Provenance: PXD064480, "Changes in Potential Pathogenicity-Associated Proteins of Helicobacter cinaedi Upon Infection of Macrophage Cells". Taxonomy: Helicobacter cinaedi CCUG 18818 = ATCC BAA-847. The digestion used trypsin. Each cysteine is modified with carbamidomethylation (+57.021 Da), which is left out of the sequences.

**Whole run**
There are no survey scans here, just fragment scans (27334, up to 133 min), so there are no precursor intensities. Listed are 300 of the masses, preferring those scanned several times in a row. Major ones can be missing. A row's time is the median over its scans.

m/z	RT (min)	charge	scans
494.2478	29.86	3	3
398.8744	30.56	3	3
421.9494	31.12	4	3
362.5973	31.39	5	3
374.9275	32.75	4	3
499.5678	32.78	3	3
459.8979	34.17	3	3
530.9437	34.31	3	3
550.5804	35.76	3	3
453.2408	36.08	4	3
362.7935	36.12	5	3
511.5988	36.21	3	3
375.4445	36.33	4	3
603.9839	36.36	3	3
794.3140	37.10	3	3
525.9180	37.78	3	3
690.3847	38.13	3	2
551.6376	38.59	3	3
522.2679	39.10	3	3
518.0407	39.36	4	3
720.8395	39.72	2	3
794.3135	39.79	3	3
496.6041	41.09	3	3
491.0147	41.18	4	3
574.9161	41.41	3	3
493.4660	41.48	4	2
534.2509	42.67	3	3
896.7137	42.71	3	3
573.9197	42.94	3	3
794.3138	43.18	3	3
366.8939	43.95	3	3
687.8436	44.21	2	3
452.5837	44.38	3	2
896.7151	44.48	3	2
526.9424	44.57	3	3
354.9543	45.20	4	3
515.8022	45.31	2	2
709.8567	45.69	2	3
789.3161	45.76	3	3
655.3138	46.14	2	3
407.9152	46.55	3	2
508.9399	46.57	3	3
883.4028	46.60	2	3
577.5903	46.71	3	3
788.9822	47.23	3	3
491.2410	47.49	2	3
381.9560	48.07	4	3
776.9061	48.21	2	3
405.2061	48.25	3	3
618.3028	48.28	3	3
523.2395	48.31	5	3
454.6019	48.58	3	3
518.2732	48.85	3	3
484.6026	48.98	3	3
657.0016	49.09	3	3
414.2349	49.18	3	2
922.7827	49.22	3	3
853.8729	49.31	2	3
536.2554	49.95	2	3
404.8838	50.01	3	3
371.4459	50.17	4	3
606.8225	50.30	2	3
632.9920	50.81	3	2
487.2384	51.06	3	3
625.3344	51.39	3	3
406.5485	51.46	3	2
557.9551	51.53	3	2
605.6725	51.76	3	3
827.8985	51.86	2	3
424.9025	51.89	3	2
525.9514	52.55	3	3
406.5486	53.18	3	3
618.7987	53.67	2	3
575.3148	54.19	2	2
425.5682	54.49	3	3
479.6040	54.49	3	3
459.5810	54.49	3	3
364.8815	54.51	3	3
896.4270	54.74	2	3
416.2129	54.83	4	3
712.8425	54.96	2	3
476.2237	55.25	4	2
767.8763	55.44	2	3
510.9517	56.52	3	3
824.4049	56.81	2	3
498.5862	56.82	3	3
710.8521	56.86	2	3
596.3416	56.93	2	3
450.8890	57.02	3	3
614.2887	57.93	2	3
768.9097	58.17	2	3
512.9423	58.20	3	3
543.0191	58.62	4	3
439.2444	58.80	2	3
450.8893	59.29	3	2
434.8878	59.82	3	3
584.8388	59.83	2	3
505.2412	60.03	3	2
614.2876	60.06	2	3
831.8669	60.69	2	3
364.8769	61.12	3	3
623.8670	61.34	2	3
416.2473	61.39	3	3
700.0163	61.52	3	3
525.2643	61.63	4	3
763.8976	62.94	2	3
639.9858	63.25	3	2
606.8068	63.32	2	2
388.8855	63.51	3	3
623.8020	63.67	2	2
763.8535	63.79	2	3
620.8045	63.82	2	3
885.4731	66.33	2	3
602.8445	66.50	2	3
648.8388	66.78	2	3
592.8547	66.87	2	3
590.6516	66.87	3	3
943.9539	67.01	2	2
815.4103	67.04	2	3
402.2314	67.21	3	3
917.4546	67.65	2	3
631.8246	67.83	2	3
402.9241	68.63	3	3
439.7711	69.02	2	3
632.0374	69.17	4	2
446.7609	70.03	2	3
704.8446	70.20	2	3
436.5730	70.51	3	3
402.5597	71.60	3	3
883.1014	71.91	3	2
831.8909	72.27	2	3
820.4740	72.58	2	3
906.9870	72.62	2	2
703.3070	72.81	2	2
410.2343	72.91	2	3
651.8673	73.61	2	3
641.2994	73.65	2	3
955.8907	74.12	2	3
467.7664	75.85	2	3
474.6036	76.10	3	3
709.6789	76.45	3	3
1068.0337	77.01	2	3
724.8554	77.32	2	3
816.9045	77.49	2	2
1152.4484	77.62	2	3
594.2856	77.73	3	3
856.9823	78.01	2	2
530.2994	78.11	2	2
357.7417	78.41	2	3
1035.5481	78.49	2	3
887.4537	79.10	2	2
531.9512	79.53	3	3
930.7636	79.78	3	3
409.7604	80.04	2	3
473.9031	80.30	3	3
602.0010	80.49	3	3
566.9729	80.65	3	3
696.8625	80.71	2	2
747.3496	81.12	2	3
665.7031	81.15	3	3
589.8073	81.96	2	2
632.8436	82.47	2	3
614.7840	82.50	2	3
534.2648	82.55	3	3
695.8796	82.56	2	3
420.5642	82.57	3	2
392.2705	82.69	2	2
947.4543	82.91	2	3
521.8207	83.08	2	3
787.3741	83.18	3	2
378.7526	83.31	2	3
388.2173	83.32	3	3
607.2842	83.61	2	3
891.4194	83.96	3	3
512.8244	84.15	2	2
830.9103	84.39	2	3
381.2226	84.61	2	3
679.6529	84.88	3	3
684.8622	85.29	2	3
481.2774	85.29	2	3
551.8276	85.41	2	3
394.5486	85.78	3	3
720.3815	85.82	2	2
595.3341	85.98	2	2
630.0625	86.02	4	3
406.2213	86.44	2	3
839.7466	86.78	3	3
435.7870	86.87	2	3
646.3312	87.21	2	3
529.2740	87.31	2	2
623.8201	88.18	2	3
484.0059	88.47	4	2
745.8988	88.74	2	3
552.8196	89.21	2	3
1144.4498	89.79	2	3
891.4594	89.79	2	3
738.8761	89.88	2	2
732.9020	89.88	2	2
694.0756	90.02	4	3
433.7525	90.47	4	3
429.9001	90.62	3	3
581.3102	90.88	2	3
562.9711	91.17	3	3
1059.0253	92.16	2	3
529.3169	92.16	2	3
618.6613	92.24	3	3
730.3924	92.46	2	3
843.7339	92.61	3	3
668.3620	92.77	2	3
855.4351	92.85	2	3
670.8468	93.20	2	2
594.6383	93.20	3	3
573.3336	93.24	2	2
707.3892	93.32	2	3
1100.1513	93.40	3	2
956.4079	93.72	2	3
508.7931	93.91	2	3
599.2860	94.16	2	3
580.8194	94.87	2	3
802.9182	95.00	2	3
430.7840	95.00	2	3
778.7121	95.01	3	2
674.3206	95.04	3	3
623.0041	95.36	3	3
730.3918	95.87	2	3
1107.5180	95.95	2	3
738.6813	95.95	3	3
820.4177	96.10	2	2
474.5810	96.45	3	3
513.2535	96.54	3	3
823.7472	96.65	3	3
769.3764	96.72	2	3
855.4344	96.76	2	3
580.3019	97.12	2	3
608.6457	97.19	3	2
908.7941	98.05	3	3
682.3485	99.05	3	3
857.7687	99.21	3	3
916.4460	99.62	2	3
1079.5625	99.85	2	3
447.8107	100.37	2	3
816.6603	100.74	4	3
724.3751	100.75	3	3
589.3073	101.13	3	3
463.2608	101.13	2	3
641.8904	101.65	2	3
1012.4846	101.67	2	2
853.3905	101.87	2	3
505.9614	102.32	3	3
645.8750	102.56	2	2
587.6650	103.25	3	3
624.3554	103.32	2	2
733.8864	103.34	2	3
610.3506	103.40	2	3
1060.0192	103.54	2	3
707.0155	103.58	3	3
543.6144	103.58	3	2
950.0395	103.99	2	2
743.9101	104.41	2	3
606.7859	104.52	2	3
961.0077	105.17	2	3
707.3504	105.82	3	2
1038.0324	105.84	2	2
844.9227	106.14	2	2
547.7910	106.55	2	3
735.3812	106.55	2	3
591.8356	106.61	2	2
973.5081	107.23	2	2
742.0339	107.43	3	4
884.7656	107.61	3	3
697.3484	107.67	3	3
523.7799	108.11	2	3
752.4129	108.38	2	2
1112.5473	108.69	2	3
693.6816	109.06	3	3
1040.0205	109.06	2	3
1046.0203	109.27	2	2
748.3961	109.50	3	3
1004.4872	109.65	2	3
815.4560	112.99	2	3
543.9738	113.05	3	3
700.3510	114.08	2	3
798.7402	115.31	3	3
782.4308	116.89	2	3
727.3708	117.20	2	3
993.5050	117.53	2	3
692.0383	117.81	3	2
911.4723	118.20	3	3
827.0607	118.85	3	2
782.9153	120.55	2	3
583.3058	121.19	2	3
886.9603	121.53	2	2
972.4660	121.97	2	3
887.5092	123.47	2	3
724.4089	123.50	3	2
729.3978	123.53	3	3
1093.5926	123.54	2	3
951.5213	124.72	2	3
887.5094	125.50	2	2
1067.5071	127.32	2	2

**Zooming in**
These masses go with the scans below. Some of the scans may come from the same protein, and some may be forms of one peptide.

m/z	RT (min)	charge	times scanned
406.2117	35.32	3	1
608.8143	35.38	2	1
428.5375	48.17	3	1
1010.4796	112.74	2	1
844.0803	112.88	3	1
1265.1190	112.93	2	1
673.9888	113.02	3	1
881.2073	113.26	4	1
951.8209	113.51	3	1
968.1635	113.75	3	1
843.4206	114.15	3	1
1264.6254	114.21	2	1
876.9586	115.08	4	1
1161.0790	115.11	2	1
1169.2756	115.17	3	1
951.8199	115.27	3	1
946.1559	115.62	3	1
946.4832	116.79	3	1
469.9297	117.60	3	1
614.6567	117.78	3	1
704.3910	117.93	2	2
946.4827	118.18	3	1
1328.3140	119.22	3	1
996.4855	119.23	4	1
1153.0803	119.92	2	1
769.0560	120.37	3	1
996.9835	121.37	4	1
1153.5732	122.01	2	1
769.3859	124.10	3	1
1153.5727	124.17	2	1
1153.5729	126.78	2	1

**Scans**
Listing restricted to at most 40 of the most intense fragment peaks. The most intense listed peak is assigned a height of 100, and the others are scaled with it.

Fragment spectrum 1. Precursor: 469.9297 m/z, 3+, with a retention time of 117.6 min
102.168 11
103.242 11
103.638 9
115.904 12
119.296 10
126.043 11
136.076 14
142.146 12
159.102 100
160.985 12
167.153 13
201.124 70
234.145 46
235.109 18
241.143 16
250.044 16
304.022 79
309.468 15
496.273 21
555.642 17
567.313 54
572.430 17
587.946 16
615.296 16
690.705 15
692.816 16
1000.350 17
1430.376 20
Peak annotations: 234.145 y2 +SK; 496.273 y4 +YV; 567.313 y5 +A; 615.296 b6; 201.124 a2; 136.076 imm. Y
Plausible peptides:
1) DLVTGELIAYVSK, 0.90

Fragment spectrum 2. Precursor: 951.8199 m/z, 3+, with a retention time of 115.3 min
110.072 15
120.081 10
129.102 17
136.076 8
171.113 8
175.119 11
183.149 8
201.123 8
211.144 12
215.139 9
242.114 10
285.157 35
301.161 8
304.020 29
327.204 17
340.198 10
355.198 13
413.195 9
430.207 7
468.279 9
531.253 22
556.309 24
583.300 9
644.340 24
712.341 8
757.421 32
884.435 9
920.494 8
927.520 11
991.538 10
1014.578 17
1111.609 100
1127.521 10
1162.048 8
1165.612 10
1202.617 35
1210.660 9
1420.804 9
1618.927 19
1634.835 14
Peak annotations: none made
Plausible peptides: not identified

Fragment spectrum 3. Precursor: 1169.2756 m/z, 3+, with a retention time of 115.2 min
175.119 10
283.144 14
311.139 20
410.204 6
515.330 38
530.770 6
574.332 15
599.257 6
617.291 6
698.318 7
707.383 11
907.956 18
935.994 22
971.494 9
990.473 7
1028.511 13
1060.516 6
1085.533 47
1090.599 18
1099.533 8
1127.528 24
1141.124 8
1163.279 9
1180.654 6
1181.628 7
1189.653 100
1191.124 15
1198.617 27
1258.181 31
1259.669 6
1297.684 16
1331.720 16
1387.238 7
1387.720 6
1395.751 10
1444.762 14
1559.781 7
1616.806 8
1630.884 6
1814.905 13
Peak annotations: 175.119 y1 +R; 515.330 y5; 530.770 y10²⁺; 935.994 y18²⁺; 1090.599 y21²⁺ +PLV; 1141.124 y22²⁺ +T; 1189.653 y23²⁺ +P; 1258.181 y24²⁺ +H; 1331.720 y25²⁺ +F; 1395.751 y26²⁺ +Q; 990.473 b9; 1127.528 b10 +H; 1180.654 y23-H2O²⁺; 1387.238 y26-NH3²⁺; 599.257 b6-NH3; 698.318 b7-NH3; 1616.806 b15-H2O; 1099.533 a10; 1163.279 precursor-NH3³⁺
Plausible peptides:
1) LGNMEAVQFHPTPLVPSGILLTEGCRGDGGILR isolated at M+1, 0.90

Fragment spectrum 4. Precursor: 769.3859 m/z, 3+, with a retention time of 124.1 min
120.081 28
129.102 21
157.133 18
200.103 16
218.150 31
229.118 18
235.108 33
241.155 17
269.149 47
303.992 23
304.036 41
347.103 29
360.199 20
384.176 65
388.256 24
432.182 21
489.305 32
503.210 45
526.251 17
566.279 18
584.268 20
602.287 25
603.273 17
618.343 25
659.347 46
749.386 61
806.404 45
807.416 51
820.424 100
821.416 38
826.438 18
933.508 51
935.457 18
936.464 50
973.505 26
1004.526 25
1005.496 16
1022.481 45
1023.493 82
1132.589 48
Peak annotations: 218.150 y2 +AK; 388.256 y4 +GI; 489.305 y5 +T; 618.343 y6 +E; 749.386 y7 +M; 820.424 y8 +A; 933.508 y9 +I; 503.210 b5; 602.287 b6 +V; 129.102 y1-H2O; 584.268 b6-H2O; 200.103 int(GAA); 347.103 int(CEG)
Plausible peptides:
1) N[Deamidated]TTNAVICEGIGAAIAMETGIAK, 0.50
2) NTTN[Deamidated]AVICEGIGAAIAMETGIAK, 0.45

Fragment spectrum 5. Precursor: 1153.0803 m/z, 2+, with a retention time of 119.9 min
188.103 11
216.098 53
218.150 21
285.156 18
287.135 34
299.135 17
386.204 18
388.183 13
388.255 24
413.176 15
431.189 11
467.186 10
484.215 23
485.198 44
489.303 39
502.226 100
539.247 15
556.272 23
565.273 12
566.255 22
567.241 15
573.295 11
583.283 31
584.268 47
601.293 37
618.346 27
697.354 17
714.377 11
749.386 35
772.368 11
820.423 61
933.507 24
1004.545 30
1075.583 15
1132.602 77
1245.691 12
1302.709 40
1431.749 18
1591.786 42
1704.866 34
Peak annotations: 218.150 y2 +AK; 388.255 y4 +GI; 489.303 y5 +T; 618.346 y6 +E; 749.386 y7 +M; 820.423 y8 +A; 933.507 y9 +I; 1004.545 y10 +A; 1075.583 y11 +A; 1132.602 y12 +G; 1245.691 y13 +I; 1302.709 y14 +G; 1431.749 y15 +E; 1591.786 y16 +C; 1704.866 y17 +I; 216.098 b2 +NT; 431.189 b4 +TN; 502.226 b5 +A; 601.293 b6 +V; 714.377 b7 +I; 299.135 b3-H2O; 413.176 b4-H2O; 484.215 b5-H2O; 485.198 b5-NH3; 583.283 b6-H2O; 584.268 b6-NH3; 697.354 b7-NH3; 188.103 a2; 573.295 a6; 285.156 int(NAV); 287.135 int(TNA); 386.204 int(TNAV); 388.183 int(TTNA)
Plausible peptides:
1) NTTNAVICEGIGAAIAMETGIAK, 0.99

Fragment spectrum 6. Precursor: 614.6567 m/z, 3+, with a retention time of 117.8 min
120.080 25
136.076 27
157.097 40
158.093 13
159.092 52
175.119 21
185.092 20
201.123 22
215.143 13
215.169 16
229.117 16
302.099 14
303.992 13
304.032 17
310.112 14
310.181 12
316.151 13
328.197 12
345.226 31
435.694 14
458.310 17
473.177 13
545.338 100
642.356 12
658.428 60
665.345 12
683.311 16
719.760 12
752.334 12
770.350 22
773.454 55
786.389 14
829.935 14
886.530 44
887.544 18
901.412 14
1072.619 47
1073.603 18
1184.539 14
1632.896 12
Peak annotations: 175.119 y1 +R; 345.226 y3 +LG; 458.310 y4 +I; 545.338 y5 +S; 658.428 y6 +I; 773.454 y7 +D; 1072.619 y9 +WL; 185.092 b2 +SP; 770.350 b7; 1184.539 b10 +WLD; 158.093 y1-NH3; 328.197 y3-NH3; 752.334 b7-H2O; 157.097 a2; 201.123 int(IS); 229.117 int(LD); 316.151 int(DIS); 473.177 int(YGDH); 136.076 imm. Y; 159.092 imm. W
Plausible peptides:
1) SPYGDHLWLDISILGR, 0.99

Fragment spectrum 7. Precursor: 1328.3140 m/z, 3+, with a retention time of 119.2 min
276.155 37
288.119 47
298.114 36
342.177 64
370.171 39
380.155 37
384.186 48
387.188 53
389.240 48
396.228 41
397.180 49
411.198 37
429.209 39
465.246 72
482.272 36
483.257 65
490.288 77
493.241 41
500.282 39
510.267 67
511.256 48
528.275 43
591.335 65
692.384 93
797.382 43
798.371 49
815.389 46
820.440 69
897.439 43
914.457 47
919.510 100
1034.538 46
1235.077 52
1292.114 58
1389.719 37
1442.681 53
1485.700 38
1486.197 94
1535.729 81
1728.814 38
Peak annotations: 276.155 y2 +EK; 389.240 y3 +L; 490.288 y4 +T; 591.335 y5 +T; 692.384 y6 +T; 820.440 y7 +Q; 919.510 y8 +V; 1034.538 y9 +D; 1389.719 y13; 1235.077 y22²⁺; 1485.700 y27²⁺; 342.177 b4; 429.209 b5 +S; 528.275 b6 +V; 815.389 b9 +SEA; 914.457 b10 +V; 411.198 b5-H2O; 510.267 b6-H2O; 511.256 b6-NH3; 797.382 b9-H2O; 897.439 b10-NH3; 500.282 a6; 288.119 int(SEA); 387.188 int(VSEA); 1486.197 y27²⁺ M+1
Plausible peptides:
1) LGGNSVSEAVVSGMIIGGYFTEHCQGANLDVQTTTLEK, 0.90

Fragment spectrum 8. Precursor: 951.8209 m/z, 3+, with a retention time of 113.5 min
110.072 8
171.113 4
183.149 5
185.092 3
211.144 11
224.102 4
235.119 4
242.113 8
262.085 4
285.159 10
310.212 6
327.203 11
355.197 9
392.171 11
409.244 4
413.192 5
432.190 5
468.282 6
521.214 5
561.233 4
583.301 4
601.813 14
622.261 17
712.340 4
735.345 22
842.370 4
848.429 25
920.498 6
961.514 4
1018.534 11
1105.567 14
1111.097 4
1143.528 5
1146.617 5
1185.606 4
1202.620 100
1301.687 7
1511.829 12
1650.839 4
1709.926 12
Peak annotations: 392.171 y3 +GCR; 521.214 y4 +E; 622.261 y5 +T; 735.345 y6 +L; 848.429 y7 +L; 961.514 y8 +I; 1018.534 y9 +G; 1105.567 y10 +S; 1202.620 y11 +P; 601.813 y11²⁺; 1301.687 y12 +V; 1511.829 y14 +PL; 1709.926 y16 +PT; 1111.097 y20²⁺; 1146.617 y21²⁺ +A; 171.113 b2 +LG; 285.159 b3 +N; 432.190 b4 +M[Oxidation]; 561.233 b5 +E; 1143.528 b10; 1650.839 b15; 842.370 b8-NH3; 183.149 int(PL-CO); 185.092 int(PS); 211.144 int(PL); 224.102 int(PSG-H2O); 235.119 int(HP); 242.113 int(PSG); 262.085 int(NM[Oxidation]); 310.212 int(PLV); 355.197 int(PSGI); 409.244 int(PTPL); 413.192 int(QFH); 468.282 int(PSGIL); 110.072 imm. H
Plausible peptides:
1) LGNM[Oxidation]EAVQFHPTPLVPSGILLTEGCR isolated at M+1, 0.99

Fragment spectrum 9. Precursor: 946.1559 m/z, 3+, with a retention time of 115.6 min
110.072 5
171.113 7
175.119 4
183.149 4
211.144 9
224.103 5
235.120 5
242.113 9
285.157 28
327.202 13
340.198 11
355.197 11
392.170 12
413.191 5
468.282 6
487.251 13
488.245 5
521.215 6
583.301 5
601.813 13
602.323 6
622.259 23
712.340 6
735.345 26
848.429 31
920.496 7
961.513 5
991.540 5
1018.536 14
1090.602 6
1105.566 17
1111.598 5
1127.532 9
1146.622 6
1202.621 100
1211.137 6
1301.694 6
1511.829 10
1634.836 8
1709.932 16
Peak annotations: 175.119 y1 +R; 392.170 y3 +GC; 521.215 y4 +E; 622.259 y5 +T; 735.345 y6 +L; 848.429 y7 +L; 961.513 y8 +I; 1018.536 y9 +G; 1105.566 y10 +S; 1202.621 y11 +P; 601.813 y11²⁺; 1301.694 y12 +V; 1511.829 y14 +PL; 1709.932 y16 +PT; 1146.622 y21²⁺; 1211.137 y22²⁺ +E; 171.113 b2 +LG; 285.157 b3 +N; 1127.532 b10; 1634.836 b15; 183.149 int(PL-CO); 211.144 int(PL); 224.103 int(PSG-H2O); 235.120 int(HP); 242.113 int(PSG); 355.197 int(PSGI); 413.191 int(QFH); 468.282 int(PSGIL); 110.072 imm. H
Plausible peptides:
1) LGNMEAVQFHPTPLVPSGILLTEGCR, 0.99

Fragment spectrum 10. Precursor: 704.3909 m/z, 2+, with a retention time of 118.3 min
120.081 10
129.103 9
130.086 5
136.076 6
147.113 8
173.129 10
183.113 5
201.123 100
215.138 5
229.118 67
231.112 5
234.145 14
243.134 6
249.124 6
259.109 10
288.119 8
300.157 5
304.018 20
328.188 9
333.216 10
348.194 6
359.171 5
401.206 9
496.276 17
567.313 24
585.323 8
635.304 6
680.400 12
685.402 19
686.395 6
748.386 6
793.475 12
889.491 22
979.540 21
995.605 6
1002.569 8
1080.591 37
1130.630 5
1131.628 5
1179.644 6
The same neutral mass as scan 1, at another charge. Shared peaks include scan 1's y2, y4 and y5.
Peak annotations: 147.113 y1 +K; 234.145 y2 +S; 333.216 y3 +V; 496.276 y4 +Y; 567.313 y5 +A; 680.400 y6 +I; 793.475 y7 +L; 979.540 y9 +GE; 1080.591 y10 +T; 1179.644 y11 +V; 229.118 b2 +DL; 328.188 b3 +V; 129.103 y1-H2O; 130.086 y1-NH3; 201.123 a2; 215.138 int(EL-CO); 243.134 int(EL); 288.119 int(TGE); 300.157 int(GEL); 348.194 int(IAY); 401.206 int(TGEL); 136.076 imm. Y
Plausible peptides:
1) DLVTGELIAYVSK, 0.99

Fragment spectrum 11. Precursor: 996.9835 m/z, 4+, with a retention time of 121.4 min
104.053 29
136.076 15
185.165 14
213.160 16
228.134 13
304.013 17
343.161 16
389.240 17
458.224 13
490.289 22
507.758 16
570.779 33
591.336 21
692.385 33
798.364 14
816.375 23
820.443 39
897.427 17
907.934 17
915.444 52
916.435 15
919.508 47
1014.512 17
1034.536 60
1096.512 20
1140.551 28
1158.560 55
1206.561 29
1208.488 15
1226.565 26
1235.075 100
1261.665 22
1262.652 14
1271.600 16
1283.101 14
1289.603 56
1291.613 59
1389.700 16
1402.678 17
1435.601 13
Peak annotations: 389.240 y3 +LEK; 490.289 y4 +T; 591.336 y5 +T; 692.385 y6 +T; 820.443 y7 +Q; 919.508 y8 +V; 1034.536 y9 +D; 1261.665 y11 +NL; 907.934 y16²⁺; 1096.512 y19²⁺ +FTE; 1206.561 y21²⁺ +GY; 1235.075 y22²⁺ +G; 1291.613 y23²⁺ +I; 228.134 b3 +LGG; 343.161 b4 +N[Deamidated]; 816.375 b9; 915.444 b10 +V; 1014.512 b11 +V; 1158.560 b13 +SG; 1289.603 b14 +M; 1402.678 b15 +I; 1226.565 y22-NH3²⁺; 1283.101 y23-NH3²⁺; 798.364 b9-H2O; 897.427 b10-H2O; 1140.551 b13-H2O; 1271.600 b14-H2O; 104.053 imm. M; 136.076 imm. Y
Plausible peptides:
1) LGGN[Deamidated]SVSEAVVSGMIIGGYFTEHCQGANLDVQTTTLEK isolated at M+1, 0.90

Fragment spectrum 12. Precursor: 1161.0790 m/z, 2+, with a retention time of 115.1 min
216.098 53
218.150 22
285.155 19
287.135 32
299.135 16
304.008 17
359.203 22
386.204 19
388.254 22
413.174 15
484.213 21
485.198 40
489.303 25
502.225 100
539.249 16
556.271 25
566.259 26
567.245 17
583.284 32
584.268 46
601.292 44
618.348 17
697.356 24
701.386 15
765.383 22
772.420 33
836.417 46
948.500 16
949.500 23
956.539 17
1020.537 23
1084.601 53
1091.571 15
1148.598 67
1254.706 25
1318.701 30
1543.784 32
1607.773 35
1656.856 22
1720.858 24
Relative to scan 5, the neutral mass is about 16.00 Da heavier. Recurring here: scan 5's b2, b5, b6, y2, y4, y5 and y6. Moved by the same mass: that scan's y7 to 765.383, y8 to 836.417, y9 to 949.500, y10 to 1020.537, y11 to 1091.571.
Peak annotations: 218.150 y2 +AK; 388.254 y4 +GI; 489.303 y5 +T; 618.348 y6 +E; 765.383 y7 +M[Oxidation]; 836.417 y8 +A; 949.500 y9 +I; 1020.537 y10 +A; 1091.571 y11 +A; 1148.598 y12 +G; 1318.701 y14 +GI; 1607.773 y16 +CE; 1720.858 y17 +I; 216.098 b2 +NT; 502.225 b5 +TNA; 601.292 b6 +V; 701.386 y7-CH4SO; 772.420 y8-CH4SO; 956.539 y10-CH4SO; 1084.601 y12-CH4SO; 1254.706 y14-CH4SO; 1543.784 y16-CH4SO; 1656.856 y17-CH4SO; 299.135 b3-H2O; 413.174 b4-H2O; 484.213 b5-H2O; 485.198 b5-NH3; 583.284 b6-H2O; 584.268 b6-NH3; 697.356 b7-NH3; 285.155 int(NAV); 287.135 int(TNA); 386.204 int(TNAV)
Plausible peptides:
1) NTTNAVICEGIGAAIAM[Oxidation]ETGIAK, 0.99

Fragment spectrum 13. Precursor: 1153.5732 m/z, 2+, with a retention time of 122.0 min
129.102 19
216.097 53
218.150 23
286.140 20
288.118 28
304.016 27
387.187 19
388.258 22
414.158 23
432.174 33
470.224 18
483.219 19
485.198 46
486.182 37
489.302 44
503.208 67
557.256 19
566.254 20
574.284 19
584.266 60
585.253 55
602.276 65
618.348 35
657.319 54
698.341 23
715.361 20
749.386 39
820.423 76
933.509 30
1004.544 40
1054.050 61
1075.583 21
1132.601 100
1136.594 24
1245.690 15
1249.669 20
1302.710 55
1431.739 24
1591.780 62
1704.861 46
Compared with scan 5, the neutral mass is about 0.99 Da heavier. The peaks in common include that scan's y10, y11, y12, y13, y14, y15, y16 and y17. Shifted by that mass: that scan's b4 to 432.174, b5 to 503.208, b6 to 602.276, b7 to 715.361.
Peak annotations: 218.150 y2 +AK; 388.258 y4 +GI; 489.302 y5 +T; 618.348 y6 +E; 749.386 y7 +M; 820.423 y8 +A; 933.509 y9 +I; 1004.544 y10 +A; 1075.583 y11 +A; 1132.601 y12 +G; 1245.690 y13 +I; 1302.710 y14 +G; 1431.739 y15 +E; 1591.780 y16 +C; 1704.861 y17 +I; 216.097 b2 +NT; 432.174 b4 +TN[Deamidated]; 503.208 b5 +A; 602.276 b6 +V; 715.361 b7 +I; 129.102 y1-H2O; 414.158 b4-H2O; 485.198 b5-H2O; 486.182 b5-NH3; 584.266 b6-H2O; 585.253 b6-NH3; 698.341 b7-NH3; 574.284 a6; 286.140 int(N[Deamidated]AV); 288.118 int(TN[Deamidated]A); 387.187 int(TN[Deamidated]AV)
Plausible peptides:
1) NTTN[Deamidated]AVICEGIGAAIAMETGIAK, 0.90
2) N[Deamidated]TTNAVICEGIGAAIAMETGIAK, 0.05

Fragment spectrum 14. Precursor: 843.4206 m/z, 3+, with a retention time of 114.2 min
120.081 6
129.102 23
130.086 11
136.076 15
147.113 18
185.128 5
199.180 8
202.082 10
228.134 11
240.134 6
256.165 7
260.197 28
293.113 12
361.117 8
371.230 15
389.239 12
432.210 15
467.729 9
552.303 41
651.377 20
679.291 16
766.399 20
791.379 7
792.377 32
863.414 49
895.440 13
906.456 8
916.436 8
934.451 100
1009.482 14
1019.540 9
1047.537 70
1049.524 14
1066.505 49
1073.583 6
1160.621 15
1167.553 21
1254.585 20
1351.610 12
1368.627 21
Peak annotations: 147.113 y1 +K; 260.197 y2 +L; 389.239 y3 +E; 552.303 y4 +Y; 651.377 y5 +V; 766.399 y6 +D; 895.440 y7 +E; 1009.482 y8 +N; 1066.505 y9 +G; 1167.553 y10 +T; 1254.585 y11 +S; 1368.627 y12 +N; 679.291 b5; 792.377 b6 +L; 863.414 b7 +A; 432.210 b7²⁺; 934.451 b8 +A; 467.729 b8²⁺; 1047.537 b9 +L; 1160.621 b10 +L; 129.102 y1-H2O; 130.086 y1-NH3; 371.230 y3-H2O; 1351.610 y12-NH3; 240.134 b2-H2O; 916.436 b8-H2O; 906.456 a8; 1019.540 a9; 185.128 int(LA); 202.082 int(NS); 228.134 int(LN); 256.165 int(LAA); 293.113 int(EY); 136.076 imm. Y
Plausible peptides:
1) KEEEYLAALLNSTGNEDVYELK, 0.99

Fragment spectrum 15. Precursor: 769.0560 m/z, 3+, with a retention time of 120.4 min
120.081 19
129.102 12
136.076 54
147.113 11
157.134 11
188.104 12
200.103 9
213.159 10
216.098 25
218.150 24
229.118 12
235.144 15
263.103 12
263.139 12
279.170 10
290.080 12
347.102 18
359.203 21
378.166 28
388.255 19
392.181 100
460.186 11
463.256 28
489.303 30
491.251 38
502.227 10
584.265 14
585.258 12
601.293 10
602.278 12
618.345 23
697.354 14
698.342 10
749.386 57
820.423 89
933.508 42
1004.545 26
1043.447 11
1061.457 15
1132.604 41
Same neutral mass as scan 5, in a different charge state and at about the same time. Recurring here: scan 5's y4, y5, y6, y7, y8, y9, y10 and y12.
Peak annotations: 147.113 y1 +K; 218.150 y2 +A; 388.255 y4 +GI; 489.303 y5 +T; 618.345 y6 +E; 749.386 y7 +M; 820.423 y8 +A; 933.508 y9 +I; 1004.545 y10 +A; 1132.604 y12 +GA; 216.098 b2 +NT; 502.227 b5 +TNA; 601.293 b6 +V; 129.102 y1-H2O; 584.265 b6-NH3; 697.354 b7-NH3; 1043.447 b10-NH3; 188.104 a2; 200.103 int(GAA); 213.159 int(VI); 290.080 int(CE); 347.102 int(CEG); 460.186 int(ICEG)
Plausible peptides:
1) NTTNAVICEGIGAAIAMETGIAK, 0.99

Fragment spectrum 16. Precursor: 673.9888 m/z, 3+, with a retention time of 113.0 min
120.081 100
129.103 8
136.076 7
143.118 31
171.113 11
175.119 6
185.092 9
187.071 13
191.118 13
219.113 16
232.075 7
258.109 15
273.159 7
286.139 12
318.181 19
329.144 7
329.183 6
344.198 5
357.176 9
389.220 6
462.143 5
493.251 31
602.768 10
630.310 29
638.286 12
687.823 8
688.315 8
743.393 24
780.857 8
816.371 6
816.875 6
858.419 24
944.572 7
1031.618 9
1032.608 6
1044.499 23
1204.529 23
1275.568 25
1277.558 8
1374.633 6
Peak annotations: 175.119 y1 +R; 493.251 y4 +GFN; 630.310 y5 +H; 743.393 y6 +L; 858.419 y7 +D; 1044.499 y8 +W; 1204.529 y9 +C; 602.768 y9²⁺; 1275.568 y10 +A; 638.286 y10²⁺; 1374.633 y11 +V; 687.823 y11²⁺; 780.857 y13²⁺ +GE; 816.371 y14²⁺ +A; 171.113 b2 +GL; 318.181 b3 +F; 389.220 b4 +A; 1277.558 b12; 143.118 a2; 187.071 int(GE); 191.118 int(FA-CO); 219.113 int(FA); 232.075 int(AC); 258.109 int(AGE); 286.139 int(GEV); 329.144 int(AAGE); 357.176 int(AGEV); 462.143 int(CWD); 120.081 imm. F; 816.875 y14²⁺ M+1
Plausible peptides:
1) GLFAAGEVACWDLHGFNR, 0.99

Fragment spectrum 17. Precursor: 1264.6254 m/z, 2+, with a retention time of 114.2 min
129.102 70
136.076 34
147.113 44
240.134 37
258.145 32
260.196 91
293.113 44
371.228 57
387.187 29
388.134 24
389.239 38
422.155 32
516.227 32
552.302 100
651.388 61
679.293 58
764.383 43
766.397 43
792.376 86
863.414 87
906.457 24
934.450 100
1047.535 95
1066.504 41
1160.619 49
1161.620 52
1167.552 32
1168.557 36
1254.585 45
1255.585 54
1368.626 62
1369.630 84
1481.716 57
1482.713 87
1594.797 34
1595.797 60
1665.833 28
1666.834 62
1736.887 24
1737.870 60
Same neutral mass as scan 14, in a different charge state and at about the same time. Recurring here: scan 14's y2, y3, y4, y6, y9, y10, y11 and y12.
Peak annotations: 147.113 y1 +K; 260.196 y2 +L; 389.239 y3 +E; 552.302 y4 +Y; 766.397 y6 +DV; 1066.504 y9 +GNE; 1167.552 y10 +T; 1254.585 y11 +S; 1368.626 y12 +N; 1481.716 y13 +L; 1594.797 y14 +L; 1665.833 y15 +A; 258.145 b2 +KE; 387.187 b3 +E; 516.227 b4 +E; 679.293 b5 +Y; 792.376 b6 +L; 863.414 b7 +A; 934.450 b8 +A; 1047.535 b9 +L; 1160.619 b10 +L; 129.102 y1-H2O; 371.228 y3-H2O; 240.134 b2-H2O; 764.383 a6; 906.457 a8; 293.113 int(EY); 388.134 int(EEE); 422.155 int(EEY); 136.076 imm. Y; 1161.620 b10 M+1; 1168.557 y10 M+1; 1255.585 y11 M+1; 1369.630 y12 M+1; 1482.713 y13 M+1; 1595.797 y14 M+1
Plausible peptides:
1) KEEEYLAALLNSTGNEDVYELK, 0.99

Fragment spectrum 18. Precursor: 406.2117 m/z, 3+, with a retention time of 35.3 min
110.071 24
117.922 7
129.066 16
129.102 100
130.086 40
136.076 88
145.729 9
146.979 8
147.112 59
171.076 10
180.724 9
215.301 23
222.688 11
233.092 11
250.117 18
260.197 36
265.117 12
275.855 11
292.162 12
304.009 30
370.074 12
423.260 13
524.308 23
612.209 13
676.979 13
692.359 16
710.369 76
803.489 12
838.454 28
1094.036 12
Peak annotations: 147.112 y1 +K; 260.197 y2 +L; 423.260 y3 +Y; 524.308 y4 +T; 710.369 y6 +GE; 129.102 y1-H2O; 130.086 y1-NH3; 692.359 y6-H2O; 265.117 int(TY); 136.076 imm. Y
Plausible peptides:
1) TNYKGETYLK, 0.99

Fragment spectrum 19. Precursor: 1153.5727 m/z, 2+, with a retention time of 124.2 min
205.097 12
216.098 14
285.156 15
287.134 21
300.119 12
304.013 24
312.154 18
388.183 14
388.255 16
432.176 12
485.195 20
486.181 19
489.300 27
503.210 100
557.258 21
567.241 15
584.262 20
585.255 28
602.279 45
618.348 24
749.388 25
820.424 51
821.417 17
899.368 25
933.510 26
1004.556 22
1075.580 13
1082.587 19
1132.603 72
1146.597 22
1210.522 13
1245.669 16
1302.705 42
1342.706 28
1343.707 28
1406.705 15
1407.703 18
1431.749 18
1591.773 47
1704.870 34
Same precursor as scan 13, but 2 min later. The peaks in common include scan 13's y9, y10, y11, y12, y14, y15, y16 and y17.
Peak annotations: 388.255 y4; 489.300 y5 +T; 618.348 y6 +E; 749.388 y7 +M; 820.424 y8 +A; 933.510 y9 +I; 1004.556 y10 +A; 1075.580 y11 +A; 1132.603 y12 +G; 1302.705 y14 +GI; 1431.749 y15 +E; 1591.773 y16 +C; 1704.870 y17 +I; 216.098 b2 +NT; 432.176 b4 +TN[Deamidated]; 503.210 b5 +A; 602.279 b6 +V; 300.119 b3-NH3; 485.195 b5-H2O; 486.181 b5-NH3; 584.262 b6-H2O; 585.255 b6-NH3
Plausible peptides:
1) NTTN[Deamidated]AVICEGIGAAIAMETGIAK, 0.70
2) N[Deamidated]TTNAVICEGIGAAIAMETGIAK, 0.20

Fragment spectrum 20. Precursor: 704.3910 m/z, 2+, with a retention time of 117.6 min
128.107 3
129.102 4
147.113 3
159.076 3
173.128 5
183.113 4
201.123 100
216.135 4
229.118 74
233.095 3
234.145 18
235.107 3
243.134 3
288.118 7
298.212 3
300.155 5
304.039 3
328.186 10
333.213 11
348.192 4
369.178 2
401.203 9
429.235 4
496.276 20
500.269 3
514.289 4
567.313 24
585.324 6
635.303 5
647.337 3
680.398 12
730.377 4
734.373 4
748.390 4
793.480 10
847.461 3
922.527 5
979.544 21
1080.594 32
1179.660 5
Same neutral mass as scan 1, at another charge and at about the same time. Shared peaks include scan 1's y2, y4 and y5.
Peak annotations: 147.113 y1 +K; 234.145 y2 +S; 333.213 y3 +V; 496.276 y4 +Y; 567.313 y5 +A; 680.398 y6 +I; 793.480 y7 +L; 922.527 y8 +E; 979.544 y9 +G; 1080.594 y10 +T; 1179.660 y11 +V; 229.118 b2 +DL; 328.186 b3 +V; 429.235 b4 +T; 129.102 y1-H2O; 216.135 y2-H2O; 201.123 a2; 159.076 int(TG); 235.107 int(AY); 243.134 int(EL); 288.118 int(TGE); 298.212 int(LIA); 300.155 int(GEL); 348.192 int(IAY); 401.203 int(TGEL)
Plausible peptides:
1) DLVTGELIAYVSK, 0.99

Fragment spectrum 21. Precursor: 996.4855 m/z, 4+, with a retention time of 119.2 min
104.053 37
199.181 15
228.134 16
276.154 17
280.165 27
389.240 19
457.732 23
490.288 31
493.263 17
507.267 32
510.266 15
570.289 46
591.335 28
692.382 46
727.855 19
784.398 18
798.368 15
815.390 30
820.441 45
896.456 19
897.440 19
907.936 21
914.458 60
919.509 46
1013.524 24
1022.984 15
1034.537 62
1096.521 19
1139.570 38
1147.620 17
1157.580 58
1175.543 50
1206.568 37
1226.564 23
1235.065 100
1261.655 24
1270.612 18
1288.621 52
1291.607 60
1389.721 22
The same neutral mass as scan 7, in a different charge state and at about the same time. The peaks in common include that scan's y4, y5, y6, y7, y8, y9, y13 and y22²⁺.
Peak annotations: 276.154 y2 +EK; 389.240 y3 +L; 490.288 y4 +T; 591.335 y5 +T; 692.382 y6 +T; 820.441 y7 +Q; 919.509 y8 +V; 1034.537 y9 +D; 1147.620 y10 +L; 1261.655 y11 +N; 1389.721 y13 +GA; 907.936 y16²⁺ +HCQ; 1022.984 y18²⁺ +TE; 1096.521 y19²⁺ +F; 1206.568 y21²⁺ +GY; 1235.065 y22²⁺ +G; 1291.607 y23²⁺ +I; 228.134 b3 +LGG; 815.390 b9; 914.458 b10 +V; 1013.524 b11 +V; 1157.580 b13 +SG; 1288.621 b14 +M; 1226.564 y22-NH3²⁺; 510.266 b6-H2O; 798.368 b9-NH3; 897.440 b10-NH3; 1139.570 b13-H2O; 1270.612 b14-H2O; 104.053 imm. M
Plausible peptides:
1) LGGNSVSEAVVSGMIIGGYFTEHCQGANLDVQTTTLEK, 0.99

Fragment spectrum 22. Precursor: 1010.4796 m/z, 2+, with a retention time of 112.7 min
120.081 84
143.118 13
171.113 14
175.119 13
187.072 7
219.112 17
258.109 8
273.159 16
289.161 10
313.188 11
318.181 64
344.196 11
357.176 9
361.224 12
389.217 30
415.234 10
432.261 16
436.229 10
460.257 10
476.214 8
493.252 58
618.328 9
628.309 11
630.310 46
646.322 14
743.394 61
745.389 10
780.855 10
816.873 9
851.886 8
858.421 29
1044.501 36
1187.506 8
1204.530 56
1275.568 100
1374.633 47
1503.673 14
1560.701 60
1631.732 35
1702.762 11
The same neutral mass as scan 16, at another charge and at about the same time. The peaks in common include scan 16's y5, y6, y7, y8, y9, y10, y11 and y13²⁺.
Peak annotations: 175.119 y1 +R; 289.161 y2 +N; 436.229 y3 +F; 493.252 y4 +G; 630.310 y5 +H; 743.394 y6 +L; 858.421 y7 +D; 1044.501 y8 +W; 1204.530 y9 +C; 1275.568 y10 +A; 1374.633 y11 +V; 1503.673 y12 +E; 1560.701 y13 +G; 780.855 y13²⁺; 1631.732 y14 +A; 1702.762 y15 +A; 851.886 y15²⁺; 171.113 b2 +GL; 318.181 b3 +F; 389.217 b4 +A; 460.257 b5 +A; 646.322 b7 +GE; 745.389 b8 +V; 1187.506 y9-NH3; 628.309 b7-H2O; 143.118 a2; 361.224 a4; 432.261 a5; 618.328 a7; 187.072 int(GE); 219.112 int(FA); 258.109 int(AGE); 357.176 int(AGEV); 120.081 imm. F
Plausible peptides:
1) GLFAAGEVACWDLHGFNR, 0.99

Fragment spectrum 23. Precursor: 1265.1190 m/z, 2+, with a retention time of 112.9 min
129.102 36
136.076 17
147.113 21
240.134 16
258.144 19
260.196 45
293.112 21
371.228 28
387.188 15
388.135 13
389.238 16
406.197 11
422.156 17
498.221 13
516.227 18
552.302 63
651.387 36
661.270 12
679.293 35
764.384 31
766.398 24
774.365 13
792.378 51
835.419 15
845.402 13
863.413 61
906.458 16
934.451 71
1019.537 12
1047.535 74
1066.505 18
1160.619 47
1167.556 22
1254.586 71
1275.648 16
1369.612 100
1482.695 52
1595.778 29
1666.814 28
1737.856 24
Compared with scan 14, the neutral mass is about 0.98 Da heavier. The peaks in common include scan 14's y1, y2, y3, y4, y6, y9, y10 and y11. Shifted by that mass: scan 14's y12 to 1369.612.
Peak annotations: 147.113 y1 +K; 260.196 y2 +L; 389.238 y3 +E; 552.302 y4 +Y; 766.398 y6 +DV; 1066.505 y9 +GNE; 1167.556 y10 +T; 1254.586 y11 +S; 1369.612 y12 +N[Deamidated]; 1482.695 y13 +L; 1595.778 y14 +L; 1666.814 y15 +A; 1737.856 y16 +A; 258.144 b2 +KE; 387.188 b3 +E; 516.227 b4 +E; 679.293 b5 +Y; 792.378 b6 +L; 863.413 b7 +A; 934.451 b8 +A; 1047.535 b9 +L; 1160.619 b10 +L; 1275.648 b11 +N[Deamidated]; 129.102 y1-H2O; 371.228 y3-H2O; 240.134 b2-H2O; 498.221 b4-H2O; 774.365 b6-H2O; 845.402 b7-H2O; 764.384 a6; 835.419 a7; 906.458 a8; 1019.537 a9; 293.112 int(EY); 388.135 int(EEE); 406.197 int(EYL); 422.156 int(EEY); 136.076 imm. Y
Plausible peptides:
1) KEEEYLAALLN[Deamidated]STGNEDVYELK, 0.98

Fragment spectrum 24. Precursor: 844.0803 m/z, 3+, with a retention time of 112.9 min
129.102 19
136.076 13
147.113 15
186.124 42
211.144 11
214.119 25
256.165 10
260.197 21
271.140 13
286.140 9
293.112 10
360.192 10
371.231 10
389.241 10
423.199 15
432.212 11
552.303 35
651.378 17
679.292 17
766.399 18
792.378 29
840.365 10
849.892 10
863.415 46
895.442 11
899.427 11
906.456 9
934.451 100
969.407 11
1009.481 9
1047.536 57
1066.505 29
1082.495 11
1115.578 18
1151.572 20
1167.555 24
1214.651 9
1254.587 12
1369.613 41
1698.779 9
Peak annotations: 147.113 y1 +K; 260.197 y2 +L; 389.241 y3 +E; 552.303 y4 +Y; 651.378 y5 +V; 766.399 y6 +D; 895.442 y7 +E; 1009.481 y8 +N; 1066.505 y9 +G; 1167.555 y10 +T; 1254.587 y11 +S; 1369.613 y12 +N[Deamidated]; 679.292 b5; 792.378 b6 +L; 863.415 b7 +A; 432.212 b7²⁺; 934.451 b8 +A; 1047.536 b9 +L; 129.102 y1-H2O; 371.231 y3-H2O; 906.456 a8; 256.165 int(LAA); 293.112 int(EY); 136.076 imm. Y
Plausible peptides:
1) KEEEYLAALLN[Deamidated]STGNEDVYELK isolated at M+1, 0.90

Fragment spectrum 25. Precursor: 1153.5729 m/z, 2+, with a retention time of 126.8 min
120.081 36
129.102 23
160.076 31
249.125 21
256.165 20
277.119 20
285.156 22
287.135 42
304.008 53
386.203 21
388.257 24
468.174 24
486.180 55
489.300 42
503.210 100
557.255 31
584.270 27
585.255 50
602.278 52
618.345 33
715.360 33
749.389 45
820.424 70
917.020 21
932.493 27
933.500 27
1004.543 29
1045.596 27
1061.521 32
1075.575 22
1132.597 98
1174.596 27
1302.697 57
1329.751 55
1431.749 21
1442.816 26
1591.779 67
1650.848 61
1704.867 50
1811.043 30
The same precursor as scan 13, but 5 min later. The peaks in common include scan 13's y9, y10, y11, y12, y14, y15, y16 and y17.
Peak annotations: 388.257 y4; 489.300 y5 +T; 618.345 y6 +E; 749.389 y7 +M; 820.424 y8 +A; 933.500 y9 +I; 1004.543 y10 +A; 1075.575 y11 +A; 1132.597 y12 +G; 1302.697 y14 +GI; 1431.749 y15 +E; 1591.779 y16 +C; 1704.867 y17 +I; 503.210 b5; 602.278 b6 +V; 715.360 b7 +I; 129.102 y1-H2O; 486.180 b5-NH3; 584.270 b6-H2O; 585.255 b6-NH3; 256.165 int(AAI)
Plausible peptides:
1) NTTN[Deamidated]AVICEGIGAAIAMETGIAK, 0.50
2) N[Deamidated]TTNAVICEGIGAAIAMETGIAK, 0.45

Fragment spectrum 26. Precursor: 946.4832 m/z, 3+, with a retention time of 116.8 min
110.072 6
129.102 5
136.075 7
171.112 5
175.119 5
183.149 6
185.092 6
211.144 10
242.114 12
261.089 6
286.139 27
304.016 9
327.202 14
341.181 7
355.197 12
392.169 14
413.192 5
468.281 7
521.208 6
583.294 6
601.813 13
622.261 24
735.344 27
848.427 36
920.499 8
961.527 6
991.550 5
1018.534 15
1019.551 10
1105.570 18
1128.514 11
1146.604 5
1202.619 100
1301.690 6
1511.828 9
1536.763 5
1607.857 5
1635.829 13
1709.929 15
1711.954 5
Against scan 9, this peptide measures about 0.98 Da heavier. The peaks in common include that scan's y9, y10, y11, y11²⁺, y12, y14, y16 and y21²⁺. Moved by the same mass: that scan's b3 to 286.139, b10 to 1128.514, b15 to 1635.829.
Peak annotations: 175.119 y1 +R; 392.169 y3 +GC; 521.208 y4 +E; 622.261 y5 +T; 735.344 y6 +L; 848.427 y7 +L; 1018.534 y9 +GI; 1105.570 y10 +S; 1202.619 y11 +P; 601.813 y11²⁺; 1301.690 y12 +V; 1511.828 y14 +PL; 1709.929 y16 +PT; 1146.604 y21²⁺; 171.112 b2 +LG; 286.139 b3 +N[Deamidated]; 1128.514 b10; 1536.763 b14; 1635.829 b15 +V; 183.149 int(PL-CO); 185.092 int(PS); 211.144 int(PL); 242.114 int(PSG); 261.089 int(ME); 341.181 int(VPSG); 355.197 int(PSGI); 413.192 int(QFH); 468.281 int(PSGIL); 110.072 imm. H
Plausible peptides:
1) LGN[Deamidated]MEAVQFHPTPLVPSGILLTEGCR, 0.98

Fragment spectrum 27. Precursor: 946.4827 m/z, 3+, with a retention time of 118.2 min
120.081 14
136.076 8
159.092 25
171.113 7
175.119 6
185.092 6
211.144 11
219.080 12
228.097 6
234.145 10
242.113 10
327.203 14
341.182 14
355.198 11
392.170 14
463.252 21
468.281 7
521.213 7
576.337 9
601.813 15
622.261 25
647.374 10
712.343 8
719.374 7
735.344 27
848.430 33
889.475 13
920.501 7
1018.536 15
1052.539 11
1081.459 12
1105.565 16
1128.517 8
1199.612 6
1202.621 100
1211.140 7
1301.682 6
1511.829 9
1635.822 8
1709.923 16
Same precursor as scan 26. The peaks in common include that scan's y7, y9, y10, y11, y11²⁺, y12, y14 and y16.
Peak annotations: 175.119 y1 +R; 392.170 y3 +GC; 521.213 y4 +E; 622.261 y5 +T; 735.344 y6 +L; 848.430 y7 +L; 1018.536 y9 +GI; 1105.565 y10 +S; 1202.621 y11 +P; 601.813 y11²⁺; 1301.682 y12 +V; 1511.829 y14 +PL; 1709.923 y16 +PT; 1211.140 y22²⁺; 171.113 b2 +LG; 1128.517 b10; 712.343 b13²⁺ +PTP; 1635.822 b15 +LV; 185.092 int(PS); 211.144 int(PL); 242.113 int(PSG); 341.182 int(VPSG); 355.198 int(PSGI); 468.281 int(PSGIL); 120.081 imm. F
Plausible peptides:
1) LGN[Deamidated]MEAVQFHPTPLVPSGILLTEGCR, 0.95

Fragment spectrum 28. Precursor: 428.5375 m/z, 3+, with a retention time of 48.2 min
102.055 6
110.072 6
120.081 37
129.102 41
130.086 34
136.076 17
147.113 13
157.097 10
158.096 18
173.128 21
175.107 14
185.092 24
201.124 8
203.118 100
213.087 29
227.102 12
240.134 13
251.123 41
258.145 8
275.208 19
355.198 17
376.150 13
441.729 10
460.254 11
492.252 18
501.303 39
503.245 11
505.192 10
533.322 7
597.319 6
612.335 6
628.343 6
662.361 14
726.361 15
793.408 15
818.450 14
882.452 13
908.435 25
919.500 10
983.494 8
Peak annotations: 147.113 y1 +K; 275.208 y2 +K; 501.303 y4 +PE; 793.408 y6 +YE; 908.435 y7 +D; 503.245 y8²⁺ +P; 129.102 y1-H2O; 130.086 y1-NH3; 612.335 y5-H2O; 251.123 a2; 355.198 int(PEK); 376.150 int(PDY); 505.192 int(PDYE); 102.055 imm. E; 120.081 imm. F; 136.076 imm. Y
Plausible peptides:
1) FMPDYEPEKK, 0.99

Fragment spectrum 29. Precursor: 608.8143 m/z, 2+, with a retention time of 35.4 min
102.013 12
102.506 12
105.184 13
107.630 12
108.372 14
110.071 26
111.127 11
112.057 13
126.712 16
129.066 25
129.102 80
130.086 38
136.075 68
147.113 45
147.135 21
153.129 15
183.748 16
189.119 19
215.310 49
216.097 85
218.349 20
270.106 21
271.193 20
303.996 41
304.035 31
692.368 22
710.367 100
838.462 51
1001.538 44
Peak annotations: 147.113 y1 +K; 710.367 y6; 838.462 y7 +K; 216.097 b2 +TN; 129.102 y1-H2O; 130.086 y1-NH3; 136.075 imm. Y
Plausible peptides:
1) TNYKGETYLK, 0.90

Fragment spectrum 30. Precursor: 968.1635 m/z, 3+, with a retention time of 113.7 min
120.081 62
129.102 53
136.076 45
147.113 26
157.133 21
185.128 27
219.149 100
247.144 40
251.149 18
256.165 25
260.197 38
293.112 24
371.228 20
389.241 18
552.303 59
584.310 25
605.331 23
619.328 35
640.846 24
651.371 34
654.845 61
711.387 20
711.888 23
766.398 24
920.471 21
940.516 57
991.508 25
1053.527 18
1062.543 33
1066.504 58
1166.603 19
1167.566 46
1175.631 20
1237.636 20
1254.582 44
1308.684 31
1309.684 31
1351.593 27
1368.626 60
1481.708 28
Against scan 14, the neutral mass is about 374.23 Da heavier. Shared peaks include that scan's y2, y3, y4, y5, y6, y9, y11 and y12. Shifted by that mass, divided by the ion's charge: that scan's b5 to 1053.527 (b8 here), b6 to 1166.603 (b9 here), b7 to 1237.636 (b10 here), b7²⁺ to 619.328 (b10²⁺ here), b8 to 1308.684 (b11 here).
Peak annotations: 147.113 y1 +K; 260.197 y2 +L; 389.241 y3 +E; 552.303 y4 +Y; 651.371 y5 +V; 766.398 y6 +D; 1066.504 y9 +GNE; 1254.582 y11 +ST; 1368.626 y12 +N; 1481.708 y13 +L; 247.144 b2 +FV; 1053.527 b8; 1166.603 b9 +L; 1237.636 b10 +A; 619.328 b10²⁺; 1308.684 b11 +A; 654.845 b11²⁺; 711.387 b12²⁺ +L; 129.102 y1-H2O; 371.228 y3-H2O; 1351.593 y12-NH3; 219.149 a2; 157.133 int(LA-CO); 185.128 int(LA); 256.165 int(LAA); 293.112 int(EY); 120.081 imm. F; 136.076 imm. Y; 711.888 b12²⁺ M+1; 1309.684 b11 M+1
Plausible peptides:
1) FVKKEEEYLAALLNSTGNEDVYELK, 0.99

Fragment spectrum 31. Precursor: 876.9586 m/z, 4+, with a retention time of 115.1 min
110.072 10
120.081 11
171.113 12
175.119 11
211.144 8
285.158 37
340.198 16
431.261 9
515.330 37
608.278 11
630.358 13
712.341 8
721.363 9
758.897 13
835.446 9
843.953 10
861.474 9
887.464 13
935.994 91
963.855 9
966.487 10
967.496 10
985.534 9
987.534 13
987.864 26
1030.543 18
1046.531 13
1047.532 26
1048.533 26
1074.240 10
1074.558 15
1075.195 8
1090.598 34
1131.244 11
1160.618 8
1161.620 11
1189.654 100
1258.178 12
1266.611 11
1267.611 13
Against scan 9, the neutral mass is about 668.36 Da heavier. Shared peaks include scan 9's b2, b3 and y1. Moved by the same mass, divided by the ion's charge: that scan's y11²⁺ to 935.994 (y18²⁺ here).
Peak annotations: 175.119 y1 +R; 515.330 y5; 630.358 y6 +D; 758.897 y14²⁺; 843.953 y16²⁺ +GI; 887.464 y17²⁺ +S; 935.994 y18²⁺ +P; 985.534 y19²⁺ +V; 1090.598 y21²⁺ +PL; 1189.654 y23²⁺ +PT; 1258.178 y24²⁺ +H; 963.855 y27³⁺ +VQF; 987.534 y28³⁺ +A; 1030.543 y29³⁺ +E; 1074.240 y30³⁺ +M; 1131.244 y32³⁺ +GN; 171.113 b2 +LG; 285.158 b3 +N; 835.446 y16-NH3²⁺; 211.144 int(PL); 110.072 imm. H; 120.081 imm. F; 987.864 y28³⁺ M+1
Plausible peptides:
1) LGNMEAVQFHPTPLVPSGILLTEGCRGDGGILR, 0.99

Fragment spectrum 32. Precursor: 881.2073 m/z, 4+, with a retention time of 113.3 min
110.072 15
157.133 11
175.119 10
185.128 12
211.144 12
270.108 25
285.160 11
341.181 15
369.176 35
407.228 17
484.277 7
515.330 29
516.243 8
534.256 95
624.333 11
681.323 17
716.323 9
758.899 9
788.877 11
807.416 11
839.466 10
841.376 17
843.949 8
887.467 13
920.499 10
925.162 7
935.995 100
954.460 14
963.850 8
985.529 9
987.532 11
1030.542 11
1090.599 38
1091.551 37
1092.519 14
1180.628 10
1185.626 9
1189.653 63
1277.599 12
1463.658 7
Peak annotations: 175.119 y1 +R; 515.330 y5; 758.899 y14²⁺; 843.949 y16²⁺ +GI; 887.467 y17²⁺ +S; 935.995 y18²⁺ +P; 624.333 y18³⁺; 985.529 y19²⁺ +V; 1090.599 y21²⁺ +PL; 1189.653 y23²⁺ +PT; 963.850 y27³⁺; 987.532 y28³⁺ +A; 1030.542 y29³⁺ +E; 211.144 int(PL); 341.181 int(VPSG); 110.072 imm. H
Plausible peptides:
1) LGNM[Oxidation]EAVQFHPTPLVPSGILLTEGCRGDGGILR isolated at M+1, 0.90

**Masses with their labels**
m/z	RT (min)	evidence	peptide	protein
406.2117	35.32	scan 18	TNYKGETYLK	frdA
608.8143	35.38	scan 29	TNYKGETYLK	frdA
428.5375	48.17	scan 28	FMPDYEPEKK	frdA
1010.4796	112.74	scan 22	GLFAAGEVACWDLHGFNR	frdA
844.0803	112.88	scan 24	KEEEYLAALLN[Deamidated]STGNEDVYELK isolated at M+1	frdA
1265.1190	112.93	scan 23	KEEEYLAALLN[Deamidated]STGNEDVYELK	frdA
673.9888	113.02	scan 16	GLFAAGEVACWDLHGFNR	frdA
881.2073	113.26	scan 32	LGNM[Oxidation]EAVQFHPTPLVPSGILLTEGCRGDGGILR isolated at M+1	frdA
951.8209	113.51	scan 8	LGNM[Oxidation]EAVQFHPTPLVPSGILLTEGCR isolated at M+1	frdA
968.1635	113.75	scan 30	FVKKEEEYLAALLNSTGNEDVYELK	frdA
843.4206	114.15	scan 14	KEEEYLAALLNSTGNEDVYELK	frdA
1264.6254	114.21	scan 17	KEEEYLAALLNSTGNEDVYELK	frdA
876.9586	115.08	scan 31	LGNMEAVQFHPTPLVPSGILLTEGCRGDGGILR	frdA
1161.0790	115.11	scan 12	NTTNAVICEGIGAAIAM[Oxidation]ETGIAK	frdA
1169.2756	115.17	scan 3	LGNMEAVQFHPTPLVPSGILLTEGCRGDGGILR isolated at M+1	frdA
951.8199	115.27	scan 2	unknown	-
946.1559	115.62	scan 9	LGNMEAVQFHPTPLVPSGILLTEGCR	frdA
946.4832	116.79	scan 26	LGN[Deamidated]MEAVQFHPTPLVPSGILLTEGCR	frdA
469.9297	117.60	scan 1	DLVTGELIAYVSK	frdA
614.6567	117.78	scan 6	SPYGDHLWLDISILGR	frdA
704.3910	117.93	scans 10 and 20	DLVTGELIAYVSK	frdA
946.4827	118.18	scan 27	LGN[Deamidated]MEAVQFHPTPLVPSGILLTEGCR	frdA
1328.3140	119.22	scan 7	LGGNSVSEAVVSGMIIGGYFTEHCQGANLDVQTTTLEK	frdA
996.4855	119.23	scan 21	LGGNSVSEAVVSGMIIGGYFTEHCQGANLDVQTTTLEK	frdA
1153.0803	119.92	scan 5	NTTNAVICEGIGAAIAMETGIAK	frdA
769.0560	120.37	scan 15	NTTNAVICEGIGAAIAMETGIAK	frdA
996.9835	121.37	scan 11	LGGN[Deamidated]SVSEAVVSGMIIGGYFTEHCQGANLDVQTTTLEK isolated at M+1	frdA
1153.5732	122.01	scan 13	NTTN[Deamidated]AVICEGIGAAIAMETGIAK (site uncertain)	frdA
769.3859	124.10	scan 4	N[Deamidated]TTNAVICEGIGAAIAMETGIAK (site uncertain)	frdA
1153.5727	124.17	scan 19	NTTN[Deamidated]AVICEGIGAAIAMETGIAK (site uncertain)	frdA
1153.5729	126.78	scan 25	NTTN[Deamidated]AVICEGIGAAIAMETGIAK (site uncertain)	frdA

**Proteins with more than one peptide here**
- Scans 1, 3, 4, 5, 6, 7, 8, 9, 10, 11, 12, 13, 14, 15, 16, 17, 18, 19, 20, 21, 22, 23, 24, 25, 26, 27, 28, 29, 30, 31 and 32: 11 peptides of Fumarate reductase flavoprotein subunit (frdA, A0AAI8MPC7). These scans cover residues 198-210, 225-280, 287-296, 320-335 and 379-469 of its 658 residues.